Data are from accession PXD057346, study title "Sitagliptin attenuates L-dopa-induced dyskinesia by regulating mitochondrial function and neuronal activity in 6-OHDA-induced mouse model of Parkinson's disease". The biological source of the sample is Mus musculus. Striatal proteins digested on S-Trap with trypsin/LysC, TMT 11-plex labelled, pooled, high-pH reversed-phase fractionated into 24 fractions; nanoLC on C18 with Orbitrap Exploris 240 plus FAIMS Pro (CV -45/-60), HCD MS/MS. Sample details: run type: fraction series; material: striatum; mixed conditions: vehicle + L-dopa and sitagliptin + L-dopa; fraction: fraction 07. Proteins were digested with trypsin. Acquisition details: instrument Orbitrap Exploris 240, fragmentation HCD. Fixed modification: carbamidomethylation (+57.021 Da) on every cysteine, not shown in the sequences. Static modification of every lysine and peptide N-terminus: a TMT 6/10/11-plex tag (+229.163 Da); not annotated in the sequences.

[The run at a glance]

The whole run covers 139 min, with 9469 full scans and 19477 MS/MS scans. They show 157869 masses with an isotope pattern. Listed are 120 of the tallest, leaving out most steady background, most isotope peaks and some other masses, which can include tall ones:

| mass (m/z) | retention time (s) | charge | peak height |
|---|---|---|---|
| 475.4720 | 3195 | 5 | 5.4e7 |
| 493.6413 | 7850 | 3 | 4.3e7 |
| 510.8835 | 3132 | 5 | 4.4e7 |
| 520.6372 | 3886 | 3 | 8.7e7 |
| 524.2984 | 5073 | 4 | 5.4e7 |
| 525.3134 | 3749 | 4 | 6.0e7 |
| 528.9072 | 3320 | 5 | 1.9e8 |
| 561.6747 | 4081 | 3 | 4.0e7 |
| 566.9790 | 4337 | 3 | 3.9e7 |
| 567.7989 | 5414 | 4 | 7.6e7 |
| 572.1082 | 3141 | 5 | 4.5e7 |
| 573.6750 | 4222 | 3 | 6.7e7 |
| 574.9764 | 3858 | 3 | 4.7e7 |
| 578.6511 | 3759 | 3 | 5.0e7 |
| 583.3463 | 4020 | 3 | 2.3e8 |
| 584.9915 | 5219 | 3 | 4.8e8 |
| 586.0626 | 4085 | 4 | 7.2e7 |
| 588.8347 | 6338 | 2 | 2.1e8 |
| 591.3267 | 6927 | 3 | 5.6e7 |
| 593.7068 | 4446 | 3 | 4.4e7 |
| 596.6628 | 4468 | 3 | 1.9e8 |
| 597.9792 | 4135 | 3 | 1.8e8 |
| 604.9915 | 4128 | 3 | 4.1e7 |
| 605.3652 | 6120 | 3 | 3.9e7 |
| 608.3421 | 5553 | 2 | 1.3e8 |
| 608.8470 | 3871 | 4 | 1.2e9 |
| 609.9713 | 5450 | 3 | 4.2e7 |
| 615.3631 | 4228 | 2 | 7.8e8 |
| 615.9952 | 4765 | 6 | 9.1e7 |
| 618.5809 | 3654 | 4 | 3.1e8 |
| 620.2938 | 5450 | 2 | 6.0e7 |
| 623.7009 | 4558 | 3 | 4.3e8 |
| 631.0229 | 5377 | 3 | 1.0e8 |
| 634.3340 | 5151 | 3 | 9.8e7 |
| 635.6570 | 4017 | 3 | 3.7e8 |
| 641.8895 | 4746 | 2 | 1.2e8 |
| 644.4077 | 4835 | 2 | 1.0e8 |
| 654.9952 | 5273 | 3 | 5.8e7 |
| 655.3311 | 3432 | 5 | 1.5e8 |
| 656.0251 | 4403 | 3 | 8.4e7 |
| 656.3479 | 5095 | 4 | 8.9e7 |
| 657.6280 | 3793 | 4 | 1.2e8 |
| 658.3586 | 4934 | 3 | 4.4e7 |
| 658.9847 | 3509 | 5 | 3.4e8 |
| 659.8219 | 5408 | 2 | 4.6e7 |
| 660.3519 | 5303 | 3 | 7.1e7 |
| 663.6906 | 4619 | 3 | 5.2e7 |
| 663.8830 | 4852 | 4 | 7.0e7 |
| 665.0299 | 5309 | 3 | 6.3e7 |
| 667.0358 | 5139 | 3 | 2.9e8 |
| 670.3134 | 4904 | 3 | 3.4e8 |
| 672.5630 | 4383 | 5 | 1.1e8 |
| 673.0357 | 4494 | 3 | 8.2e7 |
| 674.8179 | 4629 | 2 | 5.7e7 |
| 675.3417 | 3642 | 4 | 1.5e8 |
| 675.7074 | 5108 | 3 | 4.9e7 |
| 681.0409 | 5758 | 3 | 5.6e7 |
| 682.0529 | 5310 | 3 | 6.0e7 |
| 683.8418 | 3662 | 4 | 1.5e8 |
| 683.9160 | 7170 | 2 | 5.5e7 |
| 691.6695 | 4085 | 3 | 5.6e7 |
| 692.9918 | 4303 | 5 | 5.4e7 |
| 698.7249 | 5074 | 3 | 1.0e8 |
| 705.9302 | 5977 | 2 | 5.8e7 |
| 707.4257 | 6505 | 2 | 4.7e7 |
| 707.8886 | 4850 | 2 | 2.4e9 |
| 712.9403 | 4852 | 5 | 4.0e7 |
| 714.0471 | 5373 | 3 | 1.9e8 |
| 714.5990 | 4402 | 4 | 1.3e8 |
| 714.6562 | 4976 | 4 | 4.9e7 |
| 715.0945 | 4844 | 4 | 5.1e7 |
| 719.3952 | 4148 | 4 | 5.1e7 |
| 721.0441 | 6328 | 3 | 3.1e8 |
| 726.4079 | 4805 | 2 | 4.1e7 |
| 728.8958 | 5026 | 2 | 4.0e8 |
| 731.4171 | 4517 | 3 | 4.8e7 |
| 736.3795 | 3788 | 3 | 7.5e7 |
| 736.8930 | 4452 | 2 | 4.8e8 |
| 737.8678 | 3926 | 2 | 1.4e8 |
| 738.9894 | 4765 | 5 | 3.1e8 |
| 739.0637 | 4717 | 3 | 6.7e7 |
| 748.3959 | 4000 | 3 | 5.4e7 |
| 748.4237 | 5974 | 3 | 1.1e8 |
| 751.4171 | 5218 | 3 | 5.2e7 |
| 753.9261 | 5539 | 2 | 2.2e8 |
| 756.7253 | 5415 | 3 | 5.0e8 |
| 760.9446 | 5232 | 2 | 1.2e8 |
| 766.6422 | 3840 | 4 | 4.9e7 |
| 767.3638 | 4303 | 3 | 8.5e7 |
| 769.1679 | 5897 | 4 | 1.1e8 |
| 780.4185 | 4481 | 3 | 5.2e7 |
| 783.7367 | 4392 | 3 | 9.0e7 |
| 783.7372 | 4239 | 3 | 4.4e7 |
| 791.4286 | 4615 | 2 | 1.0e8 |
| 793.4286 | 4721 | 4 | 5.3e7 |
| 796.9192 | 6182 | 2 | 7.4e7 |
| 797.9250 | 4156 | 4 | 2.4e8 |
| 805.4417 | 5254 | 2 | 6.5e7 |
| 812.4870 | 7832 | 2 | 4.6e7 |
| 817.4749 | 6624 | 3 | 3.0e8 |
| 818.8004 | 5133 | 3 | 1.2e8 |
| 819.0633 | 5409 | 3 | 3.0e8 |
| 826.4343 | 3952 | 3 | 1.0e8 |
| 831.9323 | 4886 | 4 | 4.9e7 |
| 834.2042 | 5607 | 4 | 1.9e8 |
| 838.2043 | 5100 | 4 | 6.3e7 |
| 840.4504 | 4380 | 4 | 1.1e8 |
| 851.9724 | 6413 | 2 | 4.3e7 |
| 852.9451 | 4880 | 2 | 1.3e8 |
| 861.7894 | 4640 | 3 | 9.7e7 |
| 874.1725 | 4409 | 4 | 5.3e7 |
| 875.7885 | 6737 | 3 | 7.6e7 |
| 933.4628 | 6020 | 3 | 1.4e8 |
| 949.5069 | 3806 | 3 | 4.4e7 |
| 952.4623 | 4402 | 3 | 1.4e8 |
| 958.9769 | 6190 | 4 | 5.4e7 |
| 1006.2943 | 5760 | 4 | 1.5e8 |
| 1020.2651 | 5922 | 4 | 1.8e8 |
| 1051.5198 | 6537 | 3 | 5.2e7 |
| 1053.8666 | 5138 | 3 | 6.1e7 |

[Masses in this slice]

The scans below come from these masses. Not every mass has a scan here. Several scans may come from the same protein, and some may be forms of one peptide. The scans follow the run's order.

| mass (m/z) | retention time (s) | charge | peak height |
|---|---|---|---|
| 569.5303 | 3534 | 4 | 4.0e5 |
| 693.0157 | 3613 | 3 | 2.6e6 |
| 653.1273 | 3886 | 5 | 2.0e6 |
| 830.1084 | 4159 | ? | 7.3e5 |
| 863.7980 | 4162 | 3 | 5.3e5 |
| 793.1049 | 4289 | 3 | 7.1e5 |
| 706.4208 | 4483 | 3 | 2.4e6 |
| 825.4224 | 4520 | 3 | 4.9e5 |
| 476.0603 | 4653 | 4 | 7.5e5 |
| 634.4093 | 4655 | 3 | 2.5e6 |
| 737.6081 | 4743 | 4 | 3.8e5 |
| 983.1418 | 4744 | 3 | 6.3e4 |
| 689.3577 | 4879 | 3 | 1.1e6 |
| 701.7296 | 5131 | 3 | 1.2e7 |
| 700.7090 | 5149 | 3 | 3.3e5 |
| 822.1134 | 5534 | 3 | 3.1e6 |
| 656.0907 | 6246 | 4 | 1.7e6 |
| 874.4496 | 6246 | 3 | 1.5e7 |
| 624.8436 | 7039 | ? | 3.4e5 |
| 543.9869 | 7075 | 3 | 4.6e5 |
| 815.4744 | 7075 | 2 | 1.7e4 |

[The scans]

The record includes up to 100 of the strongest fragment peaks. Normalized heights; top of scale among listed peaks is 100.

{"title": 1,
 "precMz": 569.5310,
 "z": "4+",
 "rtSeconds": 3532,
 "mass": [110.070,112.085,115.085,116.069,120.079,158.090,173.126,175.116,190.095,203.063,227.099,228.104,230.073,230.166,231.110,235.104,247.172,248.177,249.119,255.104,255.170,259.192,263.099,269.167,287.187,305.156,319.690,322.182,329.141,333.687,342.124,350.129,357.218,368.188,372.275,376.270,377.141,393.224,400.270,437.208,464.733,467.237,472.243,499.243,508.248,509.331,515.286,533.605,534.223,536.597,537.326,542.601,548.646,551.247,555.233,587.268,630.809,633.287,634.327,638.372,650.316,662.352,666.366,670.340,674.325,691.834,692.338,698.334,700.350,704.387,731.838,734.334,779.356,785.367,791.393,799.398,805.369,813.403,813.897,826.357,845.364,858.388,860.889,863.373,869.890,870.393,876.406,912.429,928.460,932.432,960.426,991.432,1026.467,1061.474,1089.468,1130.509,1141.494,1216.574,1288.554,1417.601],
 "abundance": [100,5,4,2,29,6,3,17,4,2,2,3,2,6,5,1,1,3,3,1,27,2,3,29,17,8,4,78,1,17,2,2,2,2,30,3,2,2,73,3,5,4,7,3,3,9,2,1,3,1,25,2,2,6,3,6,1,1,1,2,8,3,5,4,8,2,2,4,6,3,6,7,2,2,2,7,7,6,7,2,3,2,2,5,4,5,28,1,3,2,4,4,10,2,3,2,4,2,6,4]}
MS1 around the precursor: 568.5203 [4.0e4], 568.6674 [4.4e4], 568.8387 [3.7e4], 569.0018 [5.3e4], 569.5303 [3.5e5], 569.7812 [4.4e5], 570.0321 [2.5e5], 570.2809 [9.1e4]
Proposed sequence: GLHEFDSLRDPEVNDFR (prob. 0.99)
Annotated peaks: 175.116 (y(1)), 322.182 (y(2)), 437.208 (y(3)), 551.247 (y(4)), 650.316 (y(5)), 779.356 (y(6)), 876.406 (y(7)), 991.432 (y(8)), 630.809 (y(10)++), 674.325 (y(11)++), 731.838 (y(12)++), 805.369 (y(13)++), 869.890 (y(14)++), 287.187 (b(1)), 400.270 (b(2)), 537.326 (b(3)), 269.167 (b(3)++), 666.366 (b(4)), 333.687 (b(4)++), 928.460 (b(6)), 464.733 (b(6)++), 508.248 (b(7)++), 700.350 (b(10)++), 467.237 (b(10)+++), 813.403 (b(12)++), 542.601 (b(12)+++), 158.090 (y(1)-NH3), 305.156 (y(2)-NH3), 534.223 (y(4)-NH3), 633.287 (y(5)-NH3), 1130.509 (y(9)-NH3), 860.889 (y(14)-H2O++), 499.243 (b(7)-H2O++), 634.327 (b(9)-NH3++), 691.834 (b(10)-NH3++), 259.192 (a(1)), 372.275 (a(2)), 509.331 (a(3)), 638.372 (a(4)), 203.063 (int. DS), 227.099 (int. PE), 230.073 (int. ND), 235.104 (int. FD-CO), 263.099 (int. FD), 329.141 (int. VND), 342.124 (int. DPE), 350.129 (int. FDS), 357.218 (int. SLR), 377.141 (int. NDF), 472.243 (int. DSLR), 555.233 (int. PEVND), 110.070 (Imm-H), 112.085 (Imm-R-NH3), 120.079 (Imm-F), 230.166 (cleaved tag), 692.338 (b(10)-NH3++ 13C), 813.897 (b(12)++ 13C), 870.393 (y(14)++ 13C)

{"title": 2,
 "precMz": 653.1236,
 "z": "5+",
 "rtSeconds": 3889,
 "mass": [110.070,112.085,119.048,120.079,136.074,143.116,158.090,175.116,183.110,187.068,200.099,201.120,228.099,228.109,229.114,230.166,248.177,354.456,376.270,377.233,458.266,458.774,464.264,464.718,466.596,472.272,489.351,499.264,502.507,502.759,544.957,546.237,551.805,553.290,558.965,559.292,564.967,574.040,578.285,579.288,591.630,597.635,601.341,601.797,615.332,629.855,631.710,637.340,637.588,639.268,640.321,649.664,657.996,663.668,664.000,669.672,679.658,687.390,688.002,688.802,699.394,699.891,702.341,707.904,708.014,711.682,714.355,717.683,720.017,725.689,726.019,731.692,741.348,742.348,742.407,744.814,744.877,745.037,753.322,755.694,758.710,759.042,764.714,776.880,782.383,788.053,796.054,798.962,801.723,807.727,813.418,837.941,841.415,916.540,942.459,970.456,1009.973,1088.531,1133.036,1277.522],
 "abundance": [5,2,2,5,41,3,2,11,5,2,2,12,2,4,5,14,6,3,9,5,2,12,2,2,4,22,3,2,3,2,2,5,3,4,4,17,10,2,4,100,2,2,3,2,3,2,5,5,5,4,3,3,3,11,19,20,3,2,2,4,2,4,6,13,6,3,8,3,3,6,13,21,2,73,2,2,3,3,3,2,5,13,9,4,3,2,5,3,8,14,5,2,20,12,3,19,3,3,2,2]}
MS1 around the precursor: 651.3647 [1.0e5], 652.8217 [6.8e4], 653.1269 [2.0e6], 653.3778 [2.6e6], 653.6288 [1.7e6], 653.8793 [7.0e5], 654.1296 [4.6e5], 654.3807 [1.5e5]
Proposed sequence: FSDYVEVADAQDYDRRADKPWTR (prob. 0.99)
Annotated peaks: 175.116 (y(1)), 559.292 (y(4)), 916.540 (y(5)), 458.774 (y(5)++), 551.805 (y(7)++), 629.855 (y(8)++), 707.904 (y(9)++), 472.272 (y(9)+++), 564.967 (y(11)+++), 669.672 (y(14)+++), 708.014 (y(15)+++), 731.692 (y(16)+++), 764.714 (y(17)+++), 807.727 (y(18)+++), 377.233 (b(1)), 464.264 (b(2)), 579.288 (b(3)), 742.348 (b(4)), 841.415 (b(5)), 970.456 (b(6)), 158.090 (y(1)-NH3), 699.394 (y(9)-NH3++), 837.941 (y(11)-H2O++), 1088.531 (y(16)-NH3++), 714.355 (a(4)), 813.418 (a(5)), 942.459 (a(6)), 187.068 (int. AD), 200.099 (int. AQ), 201.120 (int. VE-CO), 229.114 (int. VE), 499.264 (int. DRRA), 112.085 (Imm-R-NH3), 120.079 (Imm-F), 136.074 (Imm-Y), 230.166 (cleaved tag), 699.891 (y(9)-NH3++ 13C)

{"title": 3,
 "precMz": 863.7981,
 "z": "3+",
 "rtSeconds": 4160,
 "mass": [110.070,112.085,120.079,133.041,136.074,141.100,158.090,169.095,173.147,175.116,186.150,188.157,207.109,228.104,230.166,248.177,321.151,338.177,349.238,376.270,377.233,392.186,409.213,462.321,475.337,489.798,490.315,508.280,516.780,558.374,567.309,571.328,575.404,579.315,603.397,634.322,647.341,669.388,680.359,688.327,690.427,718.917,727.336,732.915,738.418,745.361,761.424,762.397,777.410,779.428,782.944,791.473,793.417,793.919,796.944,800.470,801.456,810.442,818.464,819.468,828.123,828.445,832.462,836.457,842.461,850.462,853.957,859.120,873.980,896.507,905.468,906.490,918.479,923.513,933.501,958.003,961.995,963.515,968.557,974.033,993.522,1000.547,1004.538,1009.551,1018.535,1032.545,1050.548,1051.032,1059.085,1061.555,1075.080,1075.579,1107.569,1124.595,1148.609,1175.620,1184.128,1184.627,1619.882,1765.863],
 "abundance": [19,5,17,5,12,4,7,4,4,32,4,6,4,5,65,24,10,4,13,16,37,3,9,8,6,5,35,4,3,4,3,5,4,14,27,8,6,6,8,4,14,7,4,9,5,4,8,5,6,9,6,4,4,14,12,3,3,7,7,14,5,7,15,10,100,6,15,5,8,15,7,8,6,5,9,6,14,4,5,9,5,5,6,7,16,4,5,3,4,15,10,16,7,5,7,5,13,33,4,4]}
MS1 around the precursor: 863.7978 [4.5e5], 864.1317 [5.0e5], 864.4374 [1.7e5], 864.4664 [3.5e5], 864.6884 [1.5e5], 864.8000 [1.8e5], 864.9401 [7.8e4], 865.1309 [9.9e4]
Proposed sequence: FLLSESGSGKGAAM(ox)VTAVAYR (prob. 0.99)
Annotated peaks: 175.116 (y(1)), 338.177 (y(2)), 409.213 (y(3)), 508.280 (y(4)), 579.315 (y(5)), 680.359 (y(6)), 779.428 (y(7)), 377.233 (b(1)), 490.315 (b(2)), 603.397 (b(3)), 690.427 (b(4)), 819.468 (b(5)), 906.490 (b(6)), 963.515 (b(7)), 1050.548 (b(8)), 1107.569 (b(9)), 732.915 (b(10)++), 761.424 (b(11)++), 796.944 (b(12)++), 832.462 (b(13)++), 158.090 (y(1)-NH3), 321.151 (y(2)-NH3), 392.186 (y(3)-NH3), 762.397 (y(7)-NH3), 933.501 (y(9)-CH4SO), 1004.538 (y(10)-CH4SO), 1061.555 (y(11)-CH4SO), 1619.882 (y(15)-CH4SO), 801.456 (b(5)-H2O), 1032.545 (b(8)-H2O), 349.238 (a(1)), 462.321 (a(2)), 575.404 (a(3)), 791.473 (a(5)), 842.461 (precursor-CH4SO+++), 112.085 (Imm-R-NH3), 120.079 (Imm-F), 136.074 (Imm-Y), 230.166 (cleaved tag)

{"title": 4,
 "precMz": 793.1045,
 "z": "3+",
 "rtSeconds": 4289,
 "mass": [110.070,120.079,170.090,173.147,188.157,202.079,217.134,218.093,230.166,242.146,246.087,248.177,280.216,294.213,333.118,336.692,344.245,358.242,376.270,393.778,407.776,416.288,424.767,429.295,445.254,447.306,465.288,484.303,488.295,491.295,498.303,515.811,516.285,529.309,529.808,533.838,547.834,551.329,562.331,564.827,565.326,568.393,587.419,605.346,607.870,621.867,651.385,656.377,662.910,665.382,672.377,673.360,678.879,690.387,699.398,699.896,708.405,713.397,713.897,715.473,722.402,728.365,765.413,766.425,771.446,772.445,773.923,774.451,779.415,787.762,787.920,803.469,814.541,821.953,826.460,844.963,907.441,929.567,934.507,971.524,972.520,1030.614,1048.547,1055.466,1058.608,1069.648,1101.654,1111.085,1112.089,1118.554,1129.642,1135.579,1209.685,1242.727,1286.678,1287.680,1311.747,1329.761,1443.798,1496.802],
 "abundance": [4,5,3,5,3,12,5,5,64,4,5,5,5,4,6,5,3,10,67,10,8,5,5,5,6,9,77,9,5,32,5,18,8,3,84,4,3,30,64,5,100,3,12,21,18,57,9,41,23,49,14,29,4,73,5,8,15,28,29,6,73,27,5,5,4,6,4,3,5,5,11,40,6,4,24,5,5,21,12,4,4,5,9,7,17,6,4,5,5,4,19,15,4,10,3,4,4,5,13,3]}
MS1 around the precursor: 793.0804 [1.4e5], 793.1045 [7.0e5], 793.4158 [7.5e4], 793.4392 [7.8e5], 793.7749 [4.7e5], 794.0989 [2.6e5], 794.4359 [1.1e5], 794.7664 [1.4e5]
Proposed sequence: KQVDEALSNMIQADK (prob. 0.99)
Annotated peaks: 376.270 (y(1)), 491.295 (y(2)), 562.331 (y(3)), 690.387 (y(4)), 803.469 (y(5)), 934.507 (y(6)), 1048.547 (y(7)), 1135.579 (y(8)), 587.419 (b(1)), 294.213 (b(1)++), 715.473 (b(2)), 358.242 (b(2)++), 814.541 (b(3)), 407.776 (b(3)++), 929.567 (b(4)), 465.288 (b(4)++), 1058.608 (b(5)), 529.808 (b(5)++), 1129.642 (b(6)), 565.326 (b(6)++), 1242.727 (b(7)), 621.867 (b(7)++), 1329.761 (b(8)), 665.382 (b(8)++), 1443.798 (b(9)), 722.402 (b(9)++), 787.920 (b(10)++), 672.377 (y(4)-H2O), 673.360 (y(4)-NH3), 336.692 (y(4)-H2O++), 1118.554 (y(8)-NH3), 1311.747 (b(8)-H2O), 656.377 (b(8)-H2O++), 713.397 (b(9)-H2O++), 779.415 (b(10)-NH3++), 1030.614 (a(5)), 1101.654 (a(6)), 202.079 (int. SN), 218.093 (int. NM-CO), 242.146 (int. IQ), 246.087 (int. NM), 333.118 (int. SNM), 230.166 (cleaved tag), 713.897 (b(9)-H2O++ 13C)

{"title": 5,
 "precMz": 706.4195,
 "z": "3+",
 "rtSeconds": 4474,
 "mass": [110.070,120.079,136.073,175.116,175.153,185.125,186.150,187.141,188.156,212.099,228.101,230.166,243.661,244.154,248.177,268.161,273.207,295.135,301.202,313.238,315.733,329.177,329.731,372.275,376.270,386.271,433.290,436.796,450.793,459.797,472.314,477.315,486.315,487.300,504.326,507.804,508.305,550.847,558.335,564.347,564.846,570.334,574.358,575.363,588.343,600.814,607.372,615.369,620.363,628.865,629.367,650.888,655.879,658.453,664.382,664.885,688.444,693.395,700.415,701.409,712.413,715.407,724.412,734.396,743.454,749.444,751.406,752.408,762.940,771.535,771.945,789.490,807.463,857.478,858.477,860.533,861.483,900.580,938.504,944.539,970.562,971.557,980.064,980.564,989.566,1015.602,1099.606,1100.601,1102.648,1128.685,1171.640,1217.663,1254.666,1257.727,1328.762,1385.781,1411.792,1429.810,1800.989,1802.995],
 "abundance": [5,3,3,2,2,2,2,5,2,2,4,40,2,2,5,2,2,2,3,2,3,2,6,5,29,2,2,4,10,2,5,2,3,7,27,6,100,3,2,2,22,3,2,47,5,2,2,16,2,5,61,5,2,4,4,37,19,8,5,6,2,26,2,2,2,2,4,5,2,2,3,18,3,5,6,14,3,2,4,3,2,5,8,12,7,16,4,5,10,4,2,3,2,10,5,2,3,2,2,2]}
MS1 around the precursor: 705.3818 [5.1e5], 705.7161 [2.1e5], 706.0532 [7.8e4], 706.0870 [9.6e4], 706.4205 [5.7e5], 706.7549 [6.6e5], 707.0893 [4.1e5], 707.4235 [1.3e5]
Proposed sequence: AKIEDLEATLAQK (prob. 0.99)
Annotated peaks: 376.270 (y(1)), 504.326 (y(2)), 575.363 (y(3)), 688.444 (y(4)), 789.490 (y(5)), 860.533 (y(6)), 989.566 (y(7)), 1102.648 (y(8)), 301.202 (b(1)), 658.453 (b(2)), 329.731 (b(2)++), 771.535 (b(3)), 386.271 (b(3)++), 900.580 (b(4)), 450.793 (b(4)++), 1015.602 (b(5)), 508.305 (b(5)++), 1128.685 (b(6)), 564.846 (b(6)++), 1257.727 (b(7)), 629.367 (b(7)++), 1328.762 (b(8)), 664.885 (b(8)++), 1429.810 (b(9)), 715.407 (b(9)++), 771.945 (b(10)++), 807.463 (b(11)++), 486.315 (y(2)-H2O), 487.300 (y(2)-NH3), 244.154 (y(2)-NH3++), 558.335 (y(3)-NH3), 971.557 (y(7)-H2O), 620.363 (b(7)-H2O++), 655.879 (b(8)-H2O++), 1411.792 (b(9)-H2O), 762.940 (b(10)-H2O++), 273.207 (a(1)), 700.415 (precursor-H2O+++), 185.125 (int. LA), 230.166 (cleaved tag)

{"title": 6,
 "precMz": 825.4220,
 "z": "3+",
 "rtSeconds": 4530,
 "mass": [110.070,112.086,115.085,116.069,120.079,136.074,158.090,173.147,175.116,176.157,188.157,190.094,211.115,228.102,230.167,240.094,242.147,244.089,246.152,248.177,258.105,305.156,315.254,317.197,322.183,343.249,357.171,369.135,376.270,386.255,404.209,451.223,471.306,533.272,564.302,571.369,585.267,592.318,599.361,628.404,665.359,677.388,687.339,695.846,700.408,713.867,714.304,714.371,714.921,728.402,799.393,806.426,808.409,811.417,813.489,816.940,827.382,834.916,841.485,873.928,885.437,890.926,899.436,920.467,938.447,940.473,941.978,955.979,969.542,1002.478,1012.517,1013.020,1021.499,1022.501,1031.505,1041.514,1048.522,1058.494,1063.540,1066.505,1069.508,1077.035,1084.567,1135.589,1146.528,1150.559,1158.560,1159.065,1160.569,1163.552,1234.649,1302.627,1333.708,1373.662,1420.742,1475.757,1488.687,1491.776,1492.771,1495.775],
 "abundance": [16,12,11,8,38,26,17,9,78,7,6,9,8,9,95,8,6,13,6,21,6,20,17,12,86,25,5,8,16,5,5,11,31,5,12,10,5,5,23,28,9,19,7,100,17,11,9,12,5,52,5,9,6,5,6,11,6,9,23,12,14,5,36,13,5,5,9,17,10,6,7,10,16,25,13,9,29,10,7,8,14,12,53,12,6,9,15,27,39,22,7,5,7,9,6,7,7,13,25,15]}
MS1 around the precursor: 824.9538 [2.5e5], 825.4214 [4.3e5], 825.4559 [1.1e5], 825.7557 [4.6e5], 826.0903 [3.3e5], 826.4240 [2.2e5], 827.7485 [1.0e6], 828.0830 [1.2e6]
Proposed sequence: LQQELQDARDQNELLEFR (prob. 0.99)
Annotated peaks: 175.116 (y(1)), 322.183 (y(2)), 451.223 (y(3)), 564.302 (y(4)), 677.388 (y(5)), 806.426 (y(6)), 920.467 (y(7)), 1048.522 (y(8)), 1163.552 (y(9)), 695.846 (y(11)++), 873.928 (y(14)++), 938.447 (y(15)++), 1002.478 (y(16)++), 1066.505 (y(17)++), 343.249 (b(1)), 471.306 (b(2)), 599.361 (b(3)), 728.402 (b(4)), 841.485 (b(5)), 969.542 (b(6)), 1084.567 (b(7)), 713.867 (b(10)++), 834.916 (b(12)++), 899.436 (b(13)++), 955.979 (b(14)++), 1012.517 (b(15)++), 1077.035 (b(16)++), 158.090 (y(1)-NH3), 305.156 (y(2)-NH3), 1031.505 (y(8)-NH3), 1146.528 (y(9)-NH3), 1302.627 (y(10)-NH3), 1373.662 (y(11)-NH3), 687.339 (y(11)-NH3++), 1488.687 (y(12)-NH3), 890.926 (b(13)-NH3++), 315.254 (a(1)), 571.369 (a(3)), 700.408 (a(4)), 813.489 (a(5)), 240.094 (int. QE-H2O), 242.147 (int. LQ), 244.089 (int. QD), 258.105 (int. QE), 357.171 (int. LQD), 112.086 (Imm-R-NH3), 120.079 (Imm-F), 230.167 (cleaved tag), 714.371 (b(10)++ 13C), 1013.020 (b(15)++ 13C)

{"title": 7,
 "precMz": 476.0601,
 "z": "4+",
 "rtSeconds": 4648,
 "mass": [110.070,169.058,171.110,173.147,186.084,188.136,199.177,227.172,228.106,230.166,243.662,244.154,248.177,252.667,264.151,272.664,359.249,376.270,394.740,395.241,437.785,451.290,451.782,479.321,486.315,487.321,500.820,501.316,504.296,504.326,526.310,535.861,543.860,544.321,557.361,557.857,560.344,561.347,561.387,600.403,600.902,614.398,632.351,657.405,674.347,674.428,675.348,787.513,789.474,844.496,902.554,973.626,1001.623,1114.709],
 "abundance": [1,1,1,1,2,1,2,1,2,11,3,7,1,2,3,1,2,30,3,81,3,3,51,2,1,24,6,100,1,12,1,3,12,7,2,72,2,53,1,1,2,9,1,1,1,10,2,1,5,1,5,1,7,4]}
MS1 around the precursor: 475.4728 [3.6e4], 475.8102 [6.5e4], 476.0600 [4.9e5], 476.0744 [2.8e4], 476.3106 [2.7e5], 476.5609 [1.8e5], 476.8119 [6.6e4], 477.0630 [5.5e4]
Proposed sequence: KSDIVLLLGQK (prob. 0.99)
Annotated peaks: 376.270 (y(1)), 504.326 (y(2)), 252.667 (y(2)++), 561.347 (y(3)), 674.428 (y(4)), 787.513 (y(5)), 789.474 (b(3)), 395.241 (b(3)++), 902.554 (b(4)), 451.782 (b(4)++), 1001.623 (b(5)), 501.316 (b(5)++), 1114.709 (b(6)), 557.857 (b(6)++), 614.398 (b(7)++), 486.315 (y(2)-H2O), 244.154 (y(2)-NH3++), 544.321 (y(3)-NH3), 272.664 (y(3)-NH3++), 657.405 (y(4)-NH3), 973.626 (a(5)), 171.110 (int. LG), 186.084 (int. GQ), 199.177 (int. LL-CO), 227.172 (int. LL), 230.166 (cleaved tag)

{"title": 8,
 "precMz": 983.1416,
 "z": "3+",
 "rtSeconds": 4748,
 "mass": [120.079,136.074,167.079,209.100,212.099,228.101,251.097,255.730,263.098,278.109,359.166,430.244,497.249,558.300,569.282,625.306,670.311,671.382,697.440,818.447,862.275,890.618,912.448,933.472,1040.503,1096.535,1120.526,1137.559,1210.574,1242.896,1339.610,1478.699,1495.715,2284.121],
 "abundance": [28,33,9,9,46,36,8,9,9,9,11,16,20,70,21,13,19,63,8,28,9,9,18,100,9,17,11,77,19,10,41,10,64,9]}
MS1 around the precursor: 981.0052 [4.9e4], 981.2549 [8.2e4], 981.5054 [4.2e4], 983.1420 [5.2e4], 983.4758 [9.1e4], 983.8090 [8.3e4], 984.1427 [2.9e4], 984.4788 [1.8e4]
Proposed sequence: EAQIFDYNEIPNFPQSTVQGHAGR (prob. 0.99)
Annotated peaks: 497.249 (y(5)), 625.306 (y(6)), 912.448 (y(9)), 1040.503 (y(10)), 1137.559 (y(11)), 569.282 (y(11)++), 1495.715 (y(14)), 430.244 (b(2)), 558.300 (b(3)), 671.382 (b(4)), 818.447 (b(5)), 933.472 (b(6)), 1096.535 (b(7)), 1210.574 (b(8)), 1339.610 (b(9)), 1120.526 (y(11)-NH3), 1478.699 (y(14)-NH3), 209.100 (int. HA), 212.099 (int. PN), 263.098 (int. FD), 278.109 (int. YN), 359.166 (int. PNF), 120.079 (Imm-F), 136.074 (Imm-Y)

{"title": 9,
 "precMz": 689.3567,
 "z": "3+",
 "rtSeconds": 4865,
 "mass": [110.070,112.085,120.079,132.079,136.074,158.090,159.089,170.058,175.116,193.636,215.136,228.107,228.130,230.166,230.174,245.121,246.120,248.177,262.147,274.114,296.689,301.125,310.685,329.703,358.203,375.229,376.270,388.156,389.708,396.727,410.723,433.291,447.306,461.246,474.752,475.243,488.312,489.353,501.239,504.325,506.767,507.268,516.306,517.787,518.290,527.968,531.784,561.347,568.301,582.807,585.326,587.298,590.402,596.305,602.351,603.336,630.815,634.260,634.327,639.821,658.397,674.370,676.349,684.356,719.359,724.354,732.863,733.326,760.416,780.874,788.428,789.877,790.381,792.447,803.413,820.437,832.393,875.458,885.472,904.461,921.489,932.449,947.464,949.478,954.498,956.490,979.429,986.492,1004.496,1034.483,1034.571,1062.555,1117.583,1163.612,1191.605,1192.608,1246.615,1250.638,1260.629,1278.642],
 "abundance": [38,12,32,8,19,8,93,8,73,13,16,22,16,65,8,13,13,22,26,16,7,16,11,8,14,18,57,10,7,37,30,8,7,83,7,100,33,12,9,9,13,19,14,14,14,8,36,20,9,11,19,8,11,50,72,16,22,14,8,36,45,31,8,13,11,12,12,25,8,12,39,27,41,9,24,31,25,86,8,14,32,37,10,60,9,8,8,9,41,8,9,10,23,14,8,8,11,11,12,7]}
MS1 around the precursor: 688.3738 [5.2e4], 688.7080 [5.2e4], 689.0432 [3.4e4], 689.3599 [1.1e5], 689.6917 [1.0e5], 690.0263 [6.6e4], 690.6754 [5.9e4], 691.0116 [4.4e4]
Proposed sequence: RFSAEELESWNLLSR (prob. 0.99)
Annotated peaks: 175.116 (y(1)), 262.147 (y(2)), 375.229 (y(3)), 488.312 (y(4)), 602.351 (y(5)), 788.428 (y(6)), 875.458 (y(7)), 1004.496 (y(8)), 1117.583 (y(9)), 1246.615 (y(10)), 193.636 (b(1)++), 310.685 (b(3)++), 820.437 (b(5)), 410.723 (b(5)++), 949.478 (b(6)), 475.243 (b(6)++), 1062.555 (b(7)), 531.784 (b(7)++), 1191.605 (b(8)), 596.305 (b(8)++), 1278.642 (b(9)), 639.821 (b(9)++), 732.863 (b(10)++), 789.877 (b(11)++), 158.090 (y(1)-NH3), 245.121 (y(2)-NH3), 358.203 (y(3)-NH3), 585.326 (y(5)-NH3), 986.492 (y(8)-H2O), 832.393 (y(14)-NH3++), 516.306 (b(2)-NH3), 603.336 (b(3)-NH3), 674.370 (b(4)-NH3), 803.413 (b(5)-NH3), 932.449 (b(6)-NH3), 587.298 (b(8)-H2O++), 1260.629 (b(9)-H2O), 630.815 (b(9)-H2O++), 780.874 (b(11)-H2O++), 792.447 (a(5)), 921.489 (a(6)), 1034.571 (a(7)), 1163.612 (a(8)), 1250.638 (a(9)), 228.130 (int. NL), 246.120 (int. SW-CO), 274.114 (int. SW), 301.125 (int. WN), 388.156 (int. SWN), 501.239 (int. SWNL), 112.085 (Imm-R-NH3), 120.079 (Imm-F), 159.089 (Imm-W), 230.166 (cleaved tag), 790.381 (b(11)++ 13C), 1192.608 (b(8) 13C)

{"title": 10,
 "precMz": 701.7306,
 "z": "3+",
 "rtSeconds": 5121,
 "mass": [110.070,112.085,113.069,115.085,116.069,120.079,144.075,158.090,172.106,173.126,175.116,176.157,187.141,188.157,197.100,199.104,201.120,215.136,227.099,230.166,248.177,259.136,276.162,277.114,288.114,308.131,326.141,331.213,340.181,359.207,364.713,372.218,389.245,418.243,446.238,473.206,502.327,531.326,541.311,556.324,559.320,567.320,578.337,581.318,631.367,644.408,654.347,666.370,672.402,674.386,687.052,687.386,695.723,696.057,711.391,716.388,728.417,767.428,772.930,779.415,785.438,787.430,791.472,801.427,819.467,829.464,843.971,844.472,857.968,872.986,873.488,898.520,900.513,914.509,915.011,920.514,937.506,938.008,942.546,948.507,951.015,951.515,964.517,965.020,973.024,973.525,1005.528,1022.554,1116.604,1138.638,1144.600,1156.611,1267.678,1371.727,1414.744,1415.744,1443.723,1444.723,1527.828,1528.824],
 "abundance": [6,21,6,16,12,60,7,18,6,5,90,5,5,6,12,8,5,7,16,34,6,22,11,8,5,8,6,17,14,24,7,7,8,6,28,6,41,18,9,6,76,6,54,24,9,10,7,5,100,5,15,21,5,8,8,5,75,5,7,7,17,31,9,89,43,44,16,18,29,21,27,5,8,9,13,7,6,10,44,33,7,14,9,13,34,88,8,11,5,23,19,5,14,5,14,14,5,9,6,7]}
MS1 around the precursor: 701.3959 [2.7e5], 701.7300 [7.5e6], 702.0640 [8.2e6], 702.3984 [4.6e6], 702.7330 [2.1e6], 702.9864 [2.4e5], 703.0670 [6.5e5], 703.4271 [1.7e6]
Proposed sequence: ESLLFEGRITPELLTR (prob. 0.99)
Annotated peaks: 175.116 (y(1)), 276.162 (y(2)), 389.245 (y(3)), 502.327 (y(4)), 631.367 (y(5)), 728.417 (y(6)), 364.713 (y(6)++), 829.464 (y(7)), 942.546 (y(8)), 578.337 (y(10)++), 716.388 (y(12)++), 772.930 (y(13)++), 872.986 (y(15)++), 359.207 (b(1)), 446.238 (b(2)), 559.320 (b(3)), 672.402 (b(4)), 819.467 (b(5)), 948.507 (b(6)), 1005.528 (b(7)), 581.318 (b(8)++), 801.427 (b(12)++), 857.968 (b(13)++), 914.509 (b(14)++), 158.090 (y(1)-NH3), 259.136 (y(2)-NH3), 372.218 (y(3)-NH3), 711.391 (y(6)-NH3), 1138.638 (y(10)-NH3), 1267.678 (y(11)-NH3), 1414.744 (y(12)-NH3), 1527.828 (y(13)-NH3), 541.311 (b(3)-H2O), 1144.600 (b(8)-NH3), 331.213 (a(1)), 418.243 (a(2)), 531.326 (a(3)), 644.408 (a(4)), 791.472 (a(5)), 920.514 (a(6)), 695.723 (precursor-H2O+++), 696.057 (precursor-NH3+++), 173.126 (int. SL-CO), 187.141 (int. IT-CO), 199.104 (int. TP), 201.120 (int. SL), 215.136 (int. IT), 227.099 (int. PE), 277.114 (int. FE), 340.181 (int. PEL), 112.085 (Imm-R-NH3), 120.079 (Imm-F), 230.166 (cleaved tag), 873.488 (y(15)++ 13C), 915.011 (b(14)++ 13C), 1415.744 (y(12)-NH3 13C), 1528.824 (y(13)-NH3 13C)

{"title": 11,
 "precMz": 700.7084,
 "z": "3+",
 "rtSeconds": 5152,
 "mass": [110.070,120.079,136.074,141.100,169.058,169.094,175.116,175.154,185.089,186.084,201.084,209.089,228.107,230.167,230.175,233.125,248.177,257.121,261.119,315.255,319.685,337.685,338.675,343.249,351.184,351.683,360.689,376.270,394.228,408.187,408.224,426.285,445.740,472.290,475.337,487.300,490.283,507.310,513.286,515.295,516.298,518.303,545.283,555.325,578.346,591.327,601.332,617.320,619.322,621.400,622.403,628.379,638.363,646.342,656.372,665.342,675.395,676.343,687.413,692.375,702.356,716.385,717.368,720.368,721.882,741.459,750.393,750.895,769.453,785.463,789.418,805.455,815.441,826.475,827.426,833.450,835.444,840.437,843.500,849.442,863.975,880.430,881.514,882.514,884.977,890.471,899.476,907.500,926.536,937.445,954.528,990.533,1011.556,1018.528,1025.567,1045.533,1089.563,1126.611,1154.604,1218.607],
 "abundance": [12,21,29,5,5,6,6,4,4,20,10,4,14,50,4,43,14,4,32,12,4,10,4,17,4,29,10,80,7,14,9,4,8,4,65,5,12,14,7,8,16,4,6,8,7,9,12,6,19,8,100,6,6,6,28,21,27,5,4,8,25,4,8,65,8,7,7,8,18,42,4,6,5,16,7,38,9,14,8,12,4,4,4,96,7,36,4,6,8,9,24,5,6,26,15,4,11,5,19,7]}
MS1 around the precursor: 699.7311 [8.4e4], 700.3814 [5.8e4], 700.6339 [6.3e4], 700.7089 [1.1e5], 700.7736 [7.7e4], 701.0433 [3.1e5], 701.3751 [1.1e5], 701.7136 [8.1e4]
Proposed sequence: LM(ox)ETLGQAEPYFVK (prob. 0.99)
Annotated peaks: 376.270 (y(1)), 475.337 (y(2)), 622.403 (y(3)), 785.463 (y(4)), 882.514 (y(5)), 1011.556 (y(6)), 343.249 (b(1)), 490.283 (b(2)), 619.322 (b(3)), 720.368 (b(4)), 833.450 (b(5)), 890.471 (b(6)), 1018.528 (b(7)), 1089.563 (b(8)), 1218.607 (b(9)), 426.285 (b(2)-CH4SO), 555.325 (b(3)-CH4SO), 656.372 (b(4)-CH4SO), 702.356 (b(4)-H2O), 769.453 (b(5)-CH4SO), 815.441 (b(5)-H2O), 826.475 (b(6)-CH4SO), 954.528 (b(7)-CH4SO), 1025.567 (b(8)-CH4SO), 1154.604 (b(9)-CH4SO), 315.255 (a(1)), 591.327 (a(3)), 692.375 (a(4)), 805.455 (a(5)), 990.533 (a(7)), 186.084 (int. GQ), 201.084 (int. AE), 233.125 (int. PY-CO), 257.121 (int. GQA), 261.119 (int. PY), 408.187 (int. PYF), 120.079 (Imm-F), 136.074 (Imm-Y), 230.167 (cleaved tag)

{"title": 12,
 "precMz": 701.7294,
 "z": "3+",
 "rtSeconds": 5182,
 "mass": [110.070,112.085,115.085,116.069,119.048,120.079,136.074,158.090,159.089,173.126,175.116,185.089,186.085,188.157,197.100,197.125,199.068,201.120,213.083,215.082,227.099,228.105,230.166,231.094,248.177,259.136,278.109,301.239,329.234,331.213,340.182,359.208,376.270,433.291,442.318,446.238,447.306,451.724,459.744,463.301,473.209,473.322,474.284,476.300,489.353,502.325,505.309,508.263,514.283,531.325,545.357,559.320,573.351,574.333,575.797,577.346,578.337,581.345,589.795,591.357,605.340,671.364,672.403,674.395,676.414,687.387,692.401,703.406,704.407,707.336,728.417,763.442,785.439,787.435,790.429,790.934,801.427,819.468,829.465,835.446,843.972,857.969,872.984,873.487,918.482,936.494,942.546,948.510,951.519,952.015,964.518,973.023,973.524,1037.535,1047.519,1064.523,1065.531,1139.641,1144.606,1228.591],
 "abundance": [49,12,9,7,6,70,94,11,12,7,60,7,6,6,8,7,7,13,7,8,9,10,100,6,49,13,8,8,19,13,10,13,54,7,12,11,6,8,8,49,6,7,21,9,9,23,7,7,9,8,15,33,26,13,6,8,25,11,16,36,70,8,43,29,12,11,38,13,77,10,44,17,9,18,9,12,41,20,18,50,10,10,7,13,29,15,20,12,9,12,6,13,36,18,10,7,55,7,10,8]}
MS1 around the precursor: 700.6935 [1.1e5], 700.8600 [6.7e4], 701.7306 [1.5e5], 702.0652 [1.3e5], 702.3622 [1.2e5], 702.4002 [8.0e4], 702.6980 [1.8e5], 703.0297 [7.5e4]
Same precursor as scan 10. The peaks in common include that scan's b(13)++, y(1), y(4), y(6), y(7), y(8), y(10)++ and y(15)++.
Proposed sequence: ESLLFEGRITPELLTR (prob. 0.99)
Annotated peaks: 175.116 (y(1)), 502.325 (y(4)), 728.417 (y(6)), 829.465 (y(7)), 942.546 (y(8)), 578.337 (y(10)++), 872.984 (y(15)++), 359.208 (b(1)), 446.238 (b(2)), 559.320 (b(3)), 672.403 (b(4)), 819.468 (b(5)), 948.510 (b(6)), 801.427 (b(12)++), 857.969 (b(13)++), 158.090 (y(1)-NH3), 259.136 (y(2)-NH3), 1144.606 (b(8)-NH3), 331.213 (a(1)), 531.325 (a(3)), 340.182 (int. PEL), 112.085 (Imm-R-NH3), 120.079 (Imm-F), 230.166 (cleaved tag), 873.487 (y(15)++ 13C)

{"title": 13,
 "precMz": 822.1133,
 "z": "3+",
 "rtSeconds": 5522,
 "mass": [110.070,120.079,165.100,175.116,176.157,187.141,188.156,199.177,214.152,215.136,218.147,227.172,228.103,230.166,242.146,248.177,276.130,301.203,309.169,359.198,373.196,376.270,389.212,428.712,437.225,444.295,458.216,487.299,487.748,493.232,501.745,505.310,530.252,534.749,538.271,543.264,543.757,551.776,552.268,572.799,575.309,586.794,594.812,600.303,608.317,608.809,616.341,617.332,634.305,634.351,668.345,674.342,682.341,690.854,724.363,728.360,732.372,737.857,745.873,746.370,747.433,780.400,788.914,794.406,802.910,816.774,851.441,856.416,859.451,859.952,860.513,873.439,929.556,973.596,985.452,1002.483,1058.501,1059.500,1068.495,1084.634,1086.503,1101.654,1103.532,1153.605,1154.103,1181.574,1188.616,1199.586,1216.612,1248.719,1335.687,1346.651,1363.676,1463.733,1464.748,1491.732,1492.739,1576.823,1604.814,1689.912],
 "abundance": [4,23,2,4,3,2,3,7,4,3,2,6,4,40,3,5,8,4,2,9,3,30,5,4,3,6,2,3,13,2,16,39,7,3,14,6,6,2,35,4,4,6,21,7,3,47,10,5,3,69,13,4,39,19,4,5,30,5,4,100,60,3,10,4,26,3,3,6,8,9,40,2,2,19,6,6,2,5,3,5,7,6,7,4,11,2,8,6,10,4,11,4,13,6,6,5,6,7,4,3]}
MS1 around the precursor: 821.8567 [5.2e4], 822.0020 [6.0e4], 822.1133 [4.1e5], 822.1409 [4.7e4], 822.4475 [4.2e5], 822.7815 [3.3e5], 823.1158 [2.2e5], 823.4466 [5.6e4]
Proposed sequence: ACRQQETLFQLLIEEK (prob. 0.99)
Annotated peaks: 376.270 (y(1)), 505.310 (y(2)), 634.351 (y(3)), 747.433 (y(4)), 860.513 (y(5)), 973.596 (y(6)), 1101.654 (y(7)), 1248.719 (y(8)), 301.203 (b(1)), 617.332 (b(3)), 309.169 (b(3)++), 373.196 (b(4)++), 873.439 (b(5)), 437.225 (b(5)++), 1002.483 (b(6)), 501.745 (b(6)++), 1103.532 (b(7)), 552.268 (b(7)++), 1216.612 (b(8)), 608.809 (b(8)++), 1363.676 (b(9)), 682.341 (b(9)++), 1491.732 (b(10)), 746.370 (b(10)++), 1604.814 (b(11)), 802.910 (b(11)++), 859.451 (b(12)++), 487.299 (y(2)-H2O), 616.341 (y(3)-H2O), 1084.634 (y(7)-NH3), 600.303 (b(3)-NH3), 728.360 (b(4)-NH3), 856.416 (b(5)-NH3), 428.712 (b(5)-NH3++), 985.452 (b(6)-NH3), 493.232 (b(6)-NH3++), 1086.503 (b(7)-NH3), 543.264 (b(7)-H2O++), 543.757 (b(7)-NH3++), 1199.586 (b(8)-NH3), 1346.651 (b(9)-NH3), 737.857 (b(10)-NH3++), 794.406 (b(11)-NH3++), 1188.616 (a(8)), 1335.687 (a(9)), 1463.733 (a(10)), 1576.823 (a(11)), 187.141 (int. TL-CO), 199.177 (int. LL-CO), 214.152 (int. QL-CO), 215.136 (int. TL), 227.172 (int. LL), 242.146 (int. QL), 276.130 (int. FQ), 389.212 (int. LFQ), 120.079 (Imm-F), 230.166 (cleaved tag), 859.952 (b(12)++ 13C), 1464.748 (a(10) 13C), 1492.739 (b(10) 13C)

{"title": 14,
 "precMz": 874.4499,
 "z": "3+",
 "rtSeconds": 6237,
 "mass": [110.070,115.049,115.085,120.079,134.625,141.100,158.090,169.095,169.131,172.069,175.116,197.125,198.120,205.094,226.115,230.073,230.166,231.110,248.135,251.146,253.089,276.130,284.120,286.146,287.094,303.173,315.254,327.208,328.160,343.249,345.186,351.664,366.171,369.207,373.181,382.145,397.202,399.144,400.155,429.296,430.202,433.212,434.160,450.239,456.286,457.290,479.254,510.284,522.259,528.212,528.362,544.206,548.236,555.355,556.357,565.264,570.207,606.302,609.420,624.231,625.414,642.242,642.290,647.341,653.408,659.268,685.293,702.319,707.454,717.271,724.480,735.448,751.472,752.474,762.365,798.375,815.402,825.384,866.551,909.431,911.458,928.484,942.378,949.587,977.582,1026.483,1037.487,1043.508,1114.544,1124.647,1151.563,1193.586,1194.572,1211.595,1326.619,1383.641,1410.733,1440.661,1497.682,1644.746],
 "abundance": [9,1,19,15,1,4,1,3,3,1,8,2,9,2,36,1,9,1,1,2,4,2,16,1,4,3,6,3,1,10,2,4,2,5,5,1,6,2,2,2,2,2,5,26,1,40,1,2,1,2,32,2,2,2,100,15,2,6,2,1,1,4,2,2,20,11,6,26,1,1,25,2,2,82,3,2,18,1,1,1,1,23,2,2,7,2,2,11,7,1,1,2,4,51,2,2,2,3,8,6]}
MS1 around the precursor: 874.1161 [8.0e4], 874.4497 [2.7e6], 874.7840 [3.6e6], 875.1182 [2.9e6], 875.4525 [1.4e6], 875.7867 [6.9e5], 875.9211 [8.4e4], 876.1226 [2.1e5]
Proposed sequence: INVPVPQFGGGDPADIIHDFQR (prob. 0.99)
Annotated peaks: 175.116 (y(1)), 303.173 (y(2)), 450.239 (y(3)), 565.264 (y(4)), 702.319 (y(5)), 351.664 (y(5)++), 815.402 (y(6)), 928.484 (y(7)), 1043.508 (y(8)), 522.259 (y(8)++), 1114.544 (y(9)), 1211.595 (y(10)), 606.302 (y(10)++), 1326.619 (y(11)), 1383.641 (y(12)), 1440.661 (y(13)), 1497.682 (y(14)), 1644.746 (y(15)), 343.249 (b(1)), 457.290 (b(2)), 556.357 (b(3)), 653.408 (b(4)), 752.474 (b(5)), 977.582 (b(7)), 1124.647 (b(8)), 1410.733 (b(12)), 158.090 (y(1)-NH3), 286.146 (y(2)-NH3), 433.212 (y(3)-NH3), 548.236 (y(4)-NH3), 685.293 (y(5)-NH3), 798.375 (y(6)-NH3), 911.458 (y(7)-NH3), 1026.483 (y(8)-NH3), 1193.586 (y(10)-H2O), 1194.572 (y(10)-NH3), 735.448 (b(5)-NH3), 1151.563 (b(20)-NH3++), 315.254 (a(1)), 429.296 (a(2)), 528.362 (a(3)), 625.414 (a(4)), 724.480 (a(5)), 949.587 (a(7)), 115.049 (int. GG), 141.100 (int. PA-CO), 169.095 (int. PA), 169.131 (int. VP-CO), 172.069 (int. GGG), 197.125 (int. VP), 198.120 (int. PQ-CO), 205.094 (int. FG), 226.115 (int. PQ), 230.073 (int. GGD), 248.135 (int. QF-CO), 251.146 (int. IH), 253.089 (int. HD), 276.130 (int. QF), 284.120 (int. DPA), 287.094 (int. GGGD), 366.171 (int. IHD), 373.181 (int. PQF), 397.202 (int. PADI), 399.144 (int. DPAD), 400.155 (int. HDF), 430.202 (int. PQFG), 479.254 (int. DIIH), 510.284 (int. PADII), 528.212 (int. HDFQ), 647.341 (int. PADIIH), 110.070 (Imm-H), 120.079 (Imm-F), 230.166 (cleaved tag)

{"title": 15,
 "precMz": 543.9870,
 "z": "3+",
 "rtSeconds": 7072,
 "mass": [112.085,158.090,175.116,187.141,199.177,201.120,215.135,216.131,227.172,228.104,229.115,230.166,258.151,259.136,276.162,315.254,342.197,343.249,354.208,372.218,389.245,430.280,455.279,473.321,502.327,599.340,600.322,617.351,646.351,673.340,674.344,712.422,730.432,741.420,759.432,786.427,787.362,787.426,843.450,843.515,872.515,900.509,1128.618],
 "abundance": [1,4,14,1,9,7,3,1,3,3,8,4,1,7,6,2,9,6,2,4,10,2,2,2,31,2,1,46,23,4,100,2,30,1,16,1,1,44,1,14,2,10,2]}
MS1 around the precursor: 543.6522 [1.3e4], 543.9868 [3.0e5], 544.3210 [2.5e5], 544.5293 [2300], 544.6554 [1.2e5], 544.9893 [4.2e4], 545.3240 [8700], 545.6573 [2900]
Proposed sequence: LSDEILIDILTR (prob. 0.99)
Annotated peaks: 175.116 (y(1)), 276.162 (y(2)), 389.245 (y(3)), 502.327 (y(4)), 617.351 (y(5)), 730.432 (y(6)), 843.515 (y(7)), 343.249 (b(1)), 430.280 (b(2)), 674.344 (b(4)), 787.426 (b(5)), 900.509 (b(6)), 1128.618 (b(8)), 158.090 (y(1)-NH3), 258.151 (y(2)-H2O), 259.136 (y(2)-NH3), 372.218 (y(3)-NH3), 599.340 (y(5)-H2O), 600.322 (y(5)-NH3), 712.422 (y(6)-H2O), 315.254 (a(1)), 646.351 (a(4)), 759.432 (a(5)), 872.515 (a(6)), 187.141 (int. LT-CO), 199.177 (int. IL-CO), 201.120 (int. ID-CO), 215.135 (int. LT), 227.172 (int. IL), 229.115 (int. ID), 342.197 (int. LID), 455.279 (int. ILID), 112.085 (Imm-R-NH3), 230.166 (cleaved tag)

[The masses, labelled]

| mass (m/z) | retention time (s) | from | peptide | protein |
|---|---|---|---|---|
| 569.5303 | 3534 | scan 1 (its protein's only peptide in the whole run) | GLHEFDSLRDPEVNDFR | Pik3cd (rests on one peptide) |
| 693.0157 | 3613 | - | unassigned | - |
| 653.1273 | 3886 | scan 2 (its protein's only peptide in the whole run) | FSDYVEVADAQDYDRRADKPWTR | Phactr1 (rests on one peptide) |
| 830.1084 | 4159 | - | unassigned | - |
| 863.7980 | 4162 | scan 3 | FLLSESGSGKGAAM(ox)VTAVAYR | Hk1 |
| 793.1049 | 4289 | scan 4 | KQVDEALSNMIQADK | Jakmip2 |
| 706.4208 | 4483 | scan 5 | AKIEDLEATLAQK | Jakmip2 |
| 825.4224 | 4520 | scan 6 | LQQELQDARDQNELLEFR | Jakmip2 |
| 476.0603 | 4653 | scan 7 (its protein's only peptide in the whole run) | KSDIVLLLGQK | Fer (rests on one peptide) |
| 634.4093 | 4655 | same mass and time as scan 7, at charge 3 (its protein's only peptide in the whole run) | KSDIVLLLGQK | Fer (rests on one peptide) |
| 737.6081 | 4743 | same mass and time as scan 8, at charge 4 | EAQIFDYNEIPNFPQSTVQGHAGR | Pnp |
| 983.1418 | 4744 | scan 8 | EAQIFDYNEIPNFPQSTVQGHAGR | Pnp |
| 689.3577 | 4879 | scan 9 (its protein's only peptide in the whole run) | RFSAEELESWNLLSR | Gpat4 (rests on one peptide) |
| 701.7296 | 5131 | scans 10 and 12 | ESLLFEGRITPELLTR | Hk1 |
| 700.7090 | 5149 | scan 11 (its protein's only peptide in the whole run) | LM(ox)ETLGQAEPYFVK | Myo9a (rests on one peptide) |
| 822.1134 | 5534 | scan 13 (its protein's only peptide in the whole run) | ACRQQETLFQLLIEEK | Inpp1 (rests on one peptide) |
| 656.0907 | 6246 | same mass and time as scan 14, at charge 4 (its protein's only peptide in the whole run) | INVPVPQFGGGDPADIIHDFQR | Itm2c (rests on one peptide) |
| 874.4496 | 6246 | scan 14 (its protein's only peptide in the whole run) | INVPVPQFGGGDPADIIHDFQR | Itm2c (rests on one peptide) |
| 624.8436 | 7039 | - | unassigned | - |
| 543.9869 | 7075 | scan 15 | LSDEILIDILTR | Hk1 |
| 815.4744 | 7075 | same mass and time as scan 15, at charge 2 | LSDEILIDILTR | Hk1 |

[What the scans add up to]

- Scans 3, 10, 12 and 15: 3 peptides of Hexokinase-1 (Hk1, P17710). These scans cover residues 87-98, 372-387 and 498-518 of its 974 residues.
- Scans 4, 5 and 6: 3 peptides of Janus kinase and microtubule interacting protein 2 (Jakmip2, D3YXK0). These scans cover residues 164-178, 524-536 and 570-587 of its 820 residues.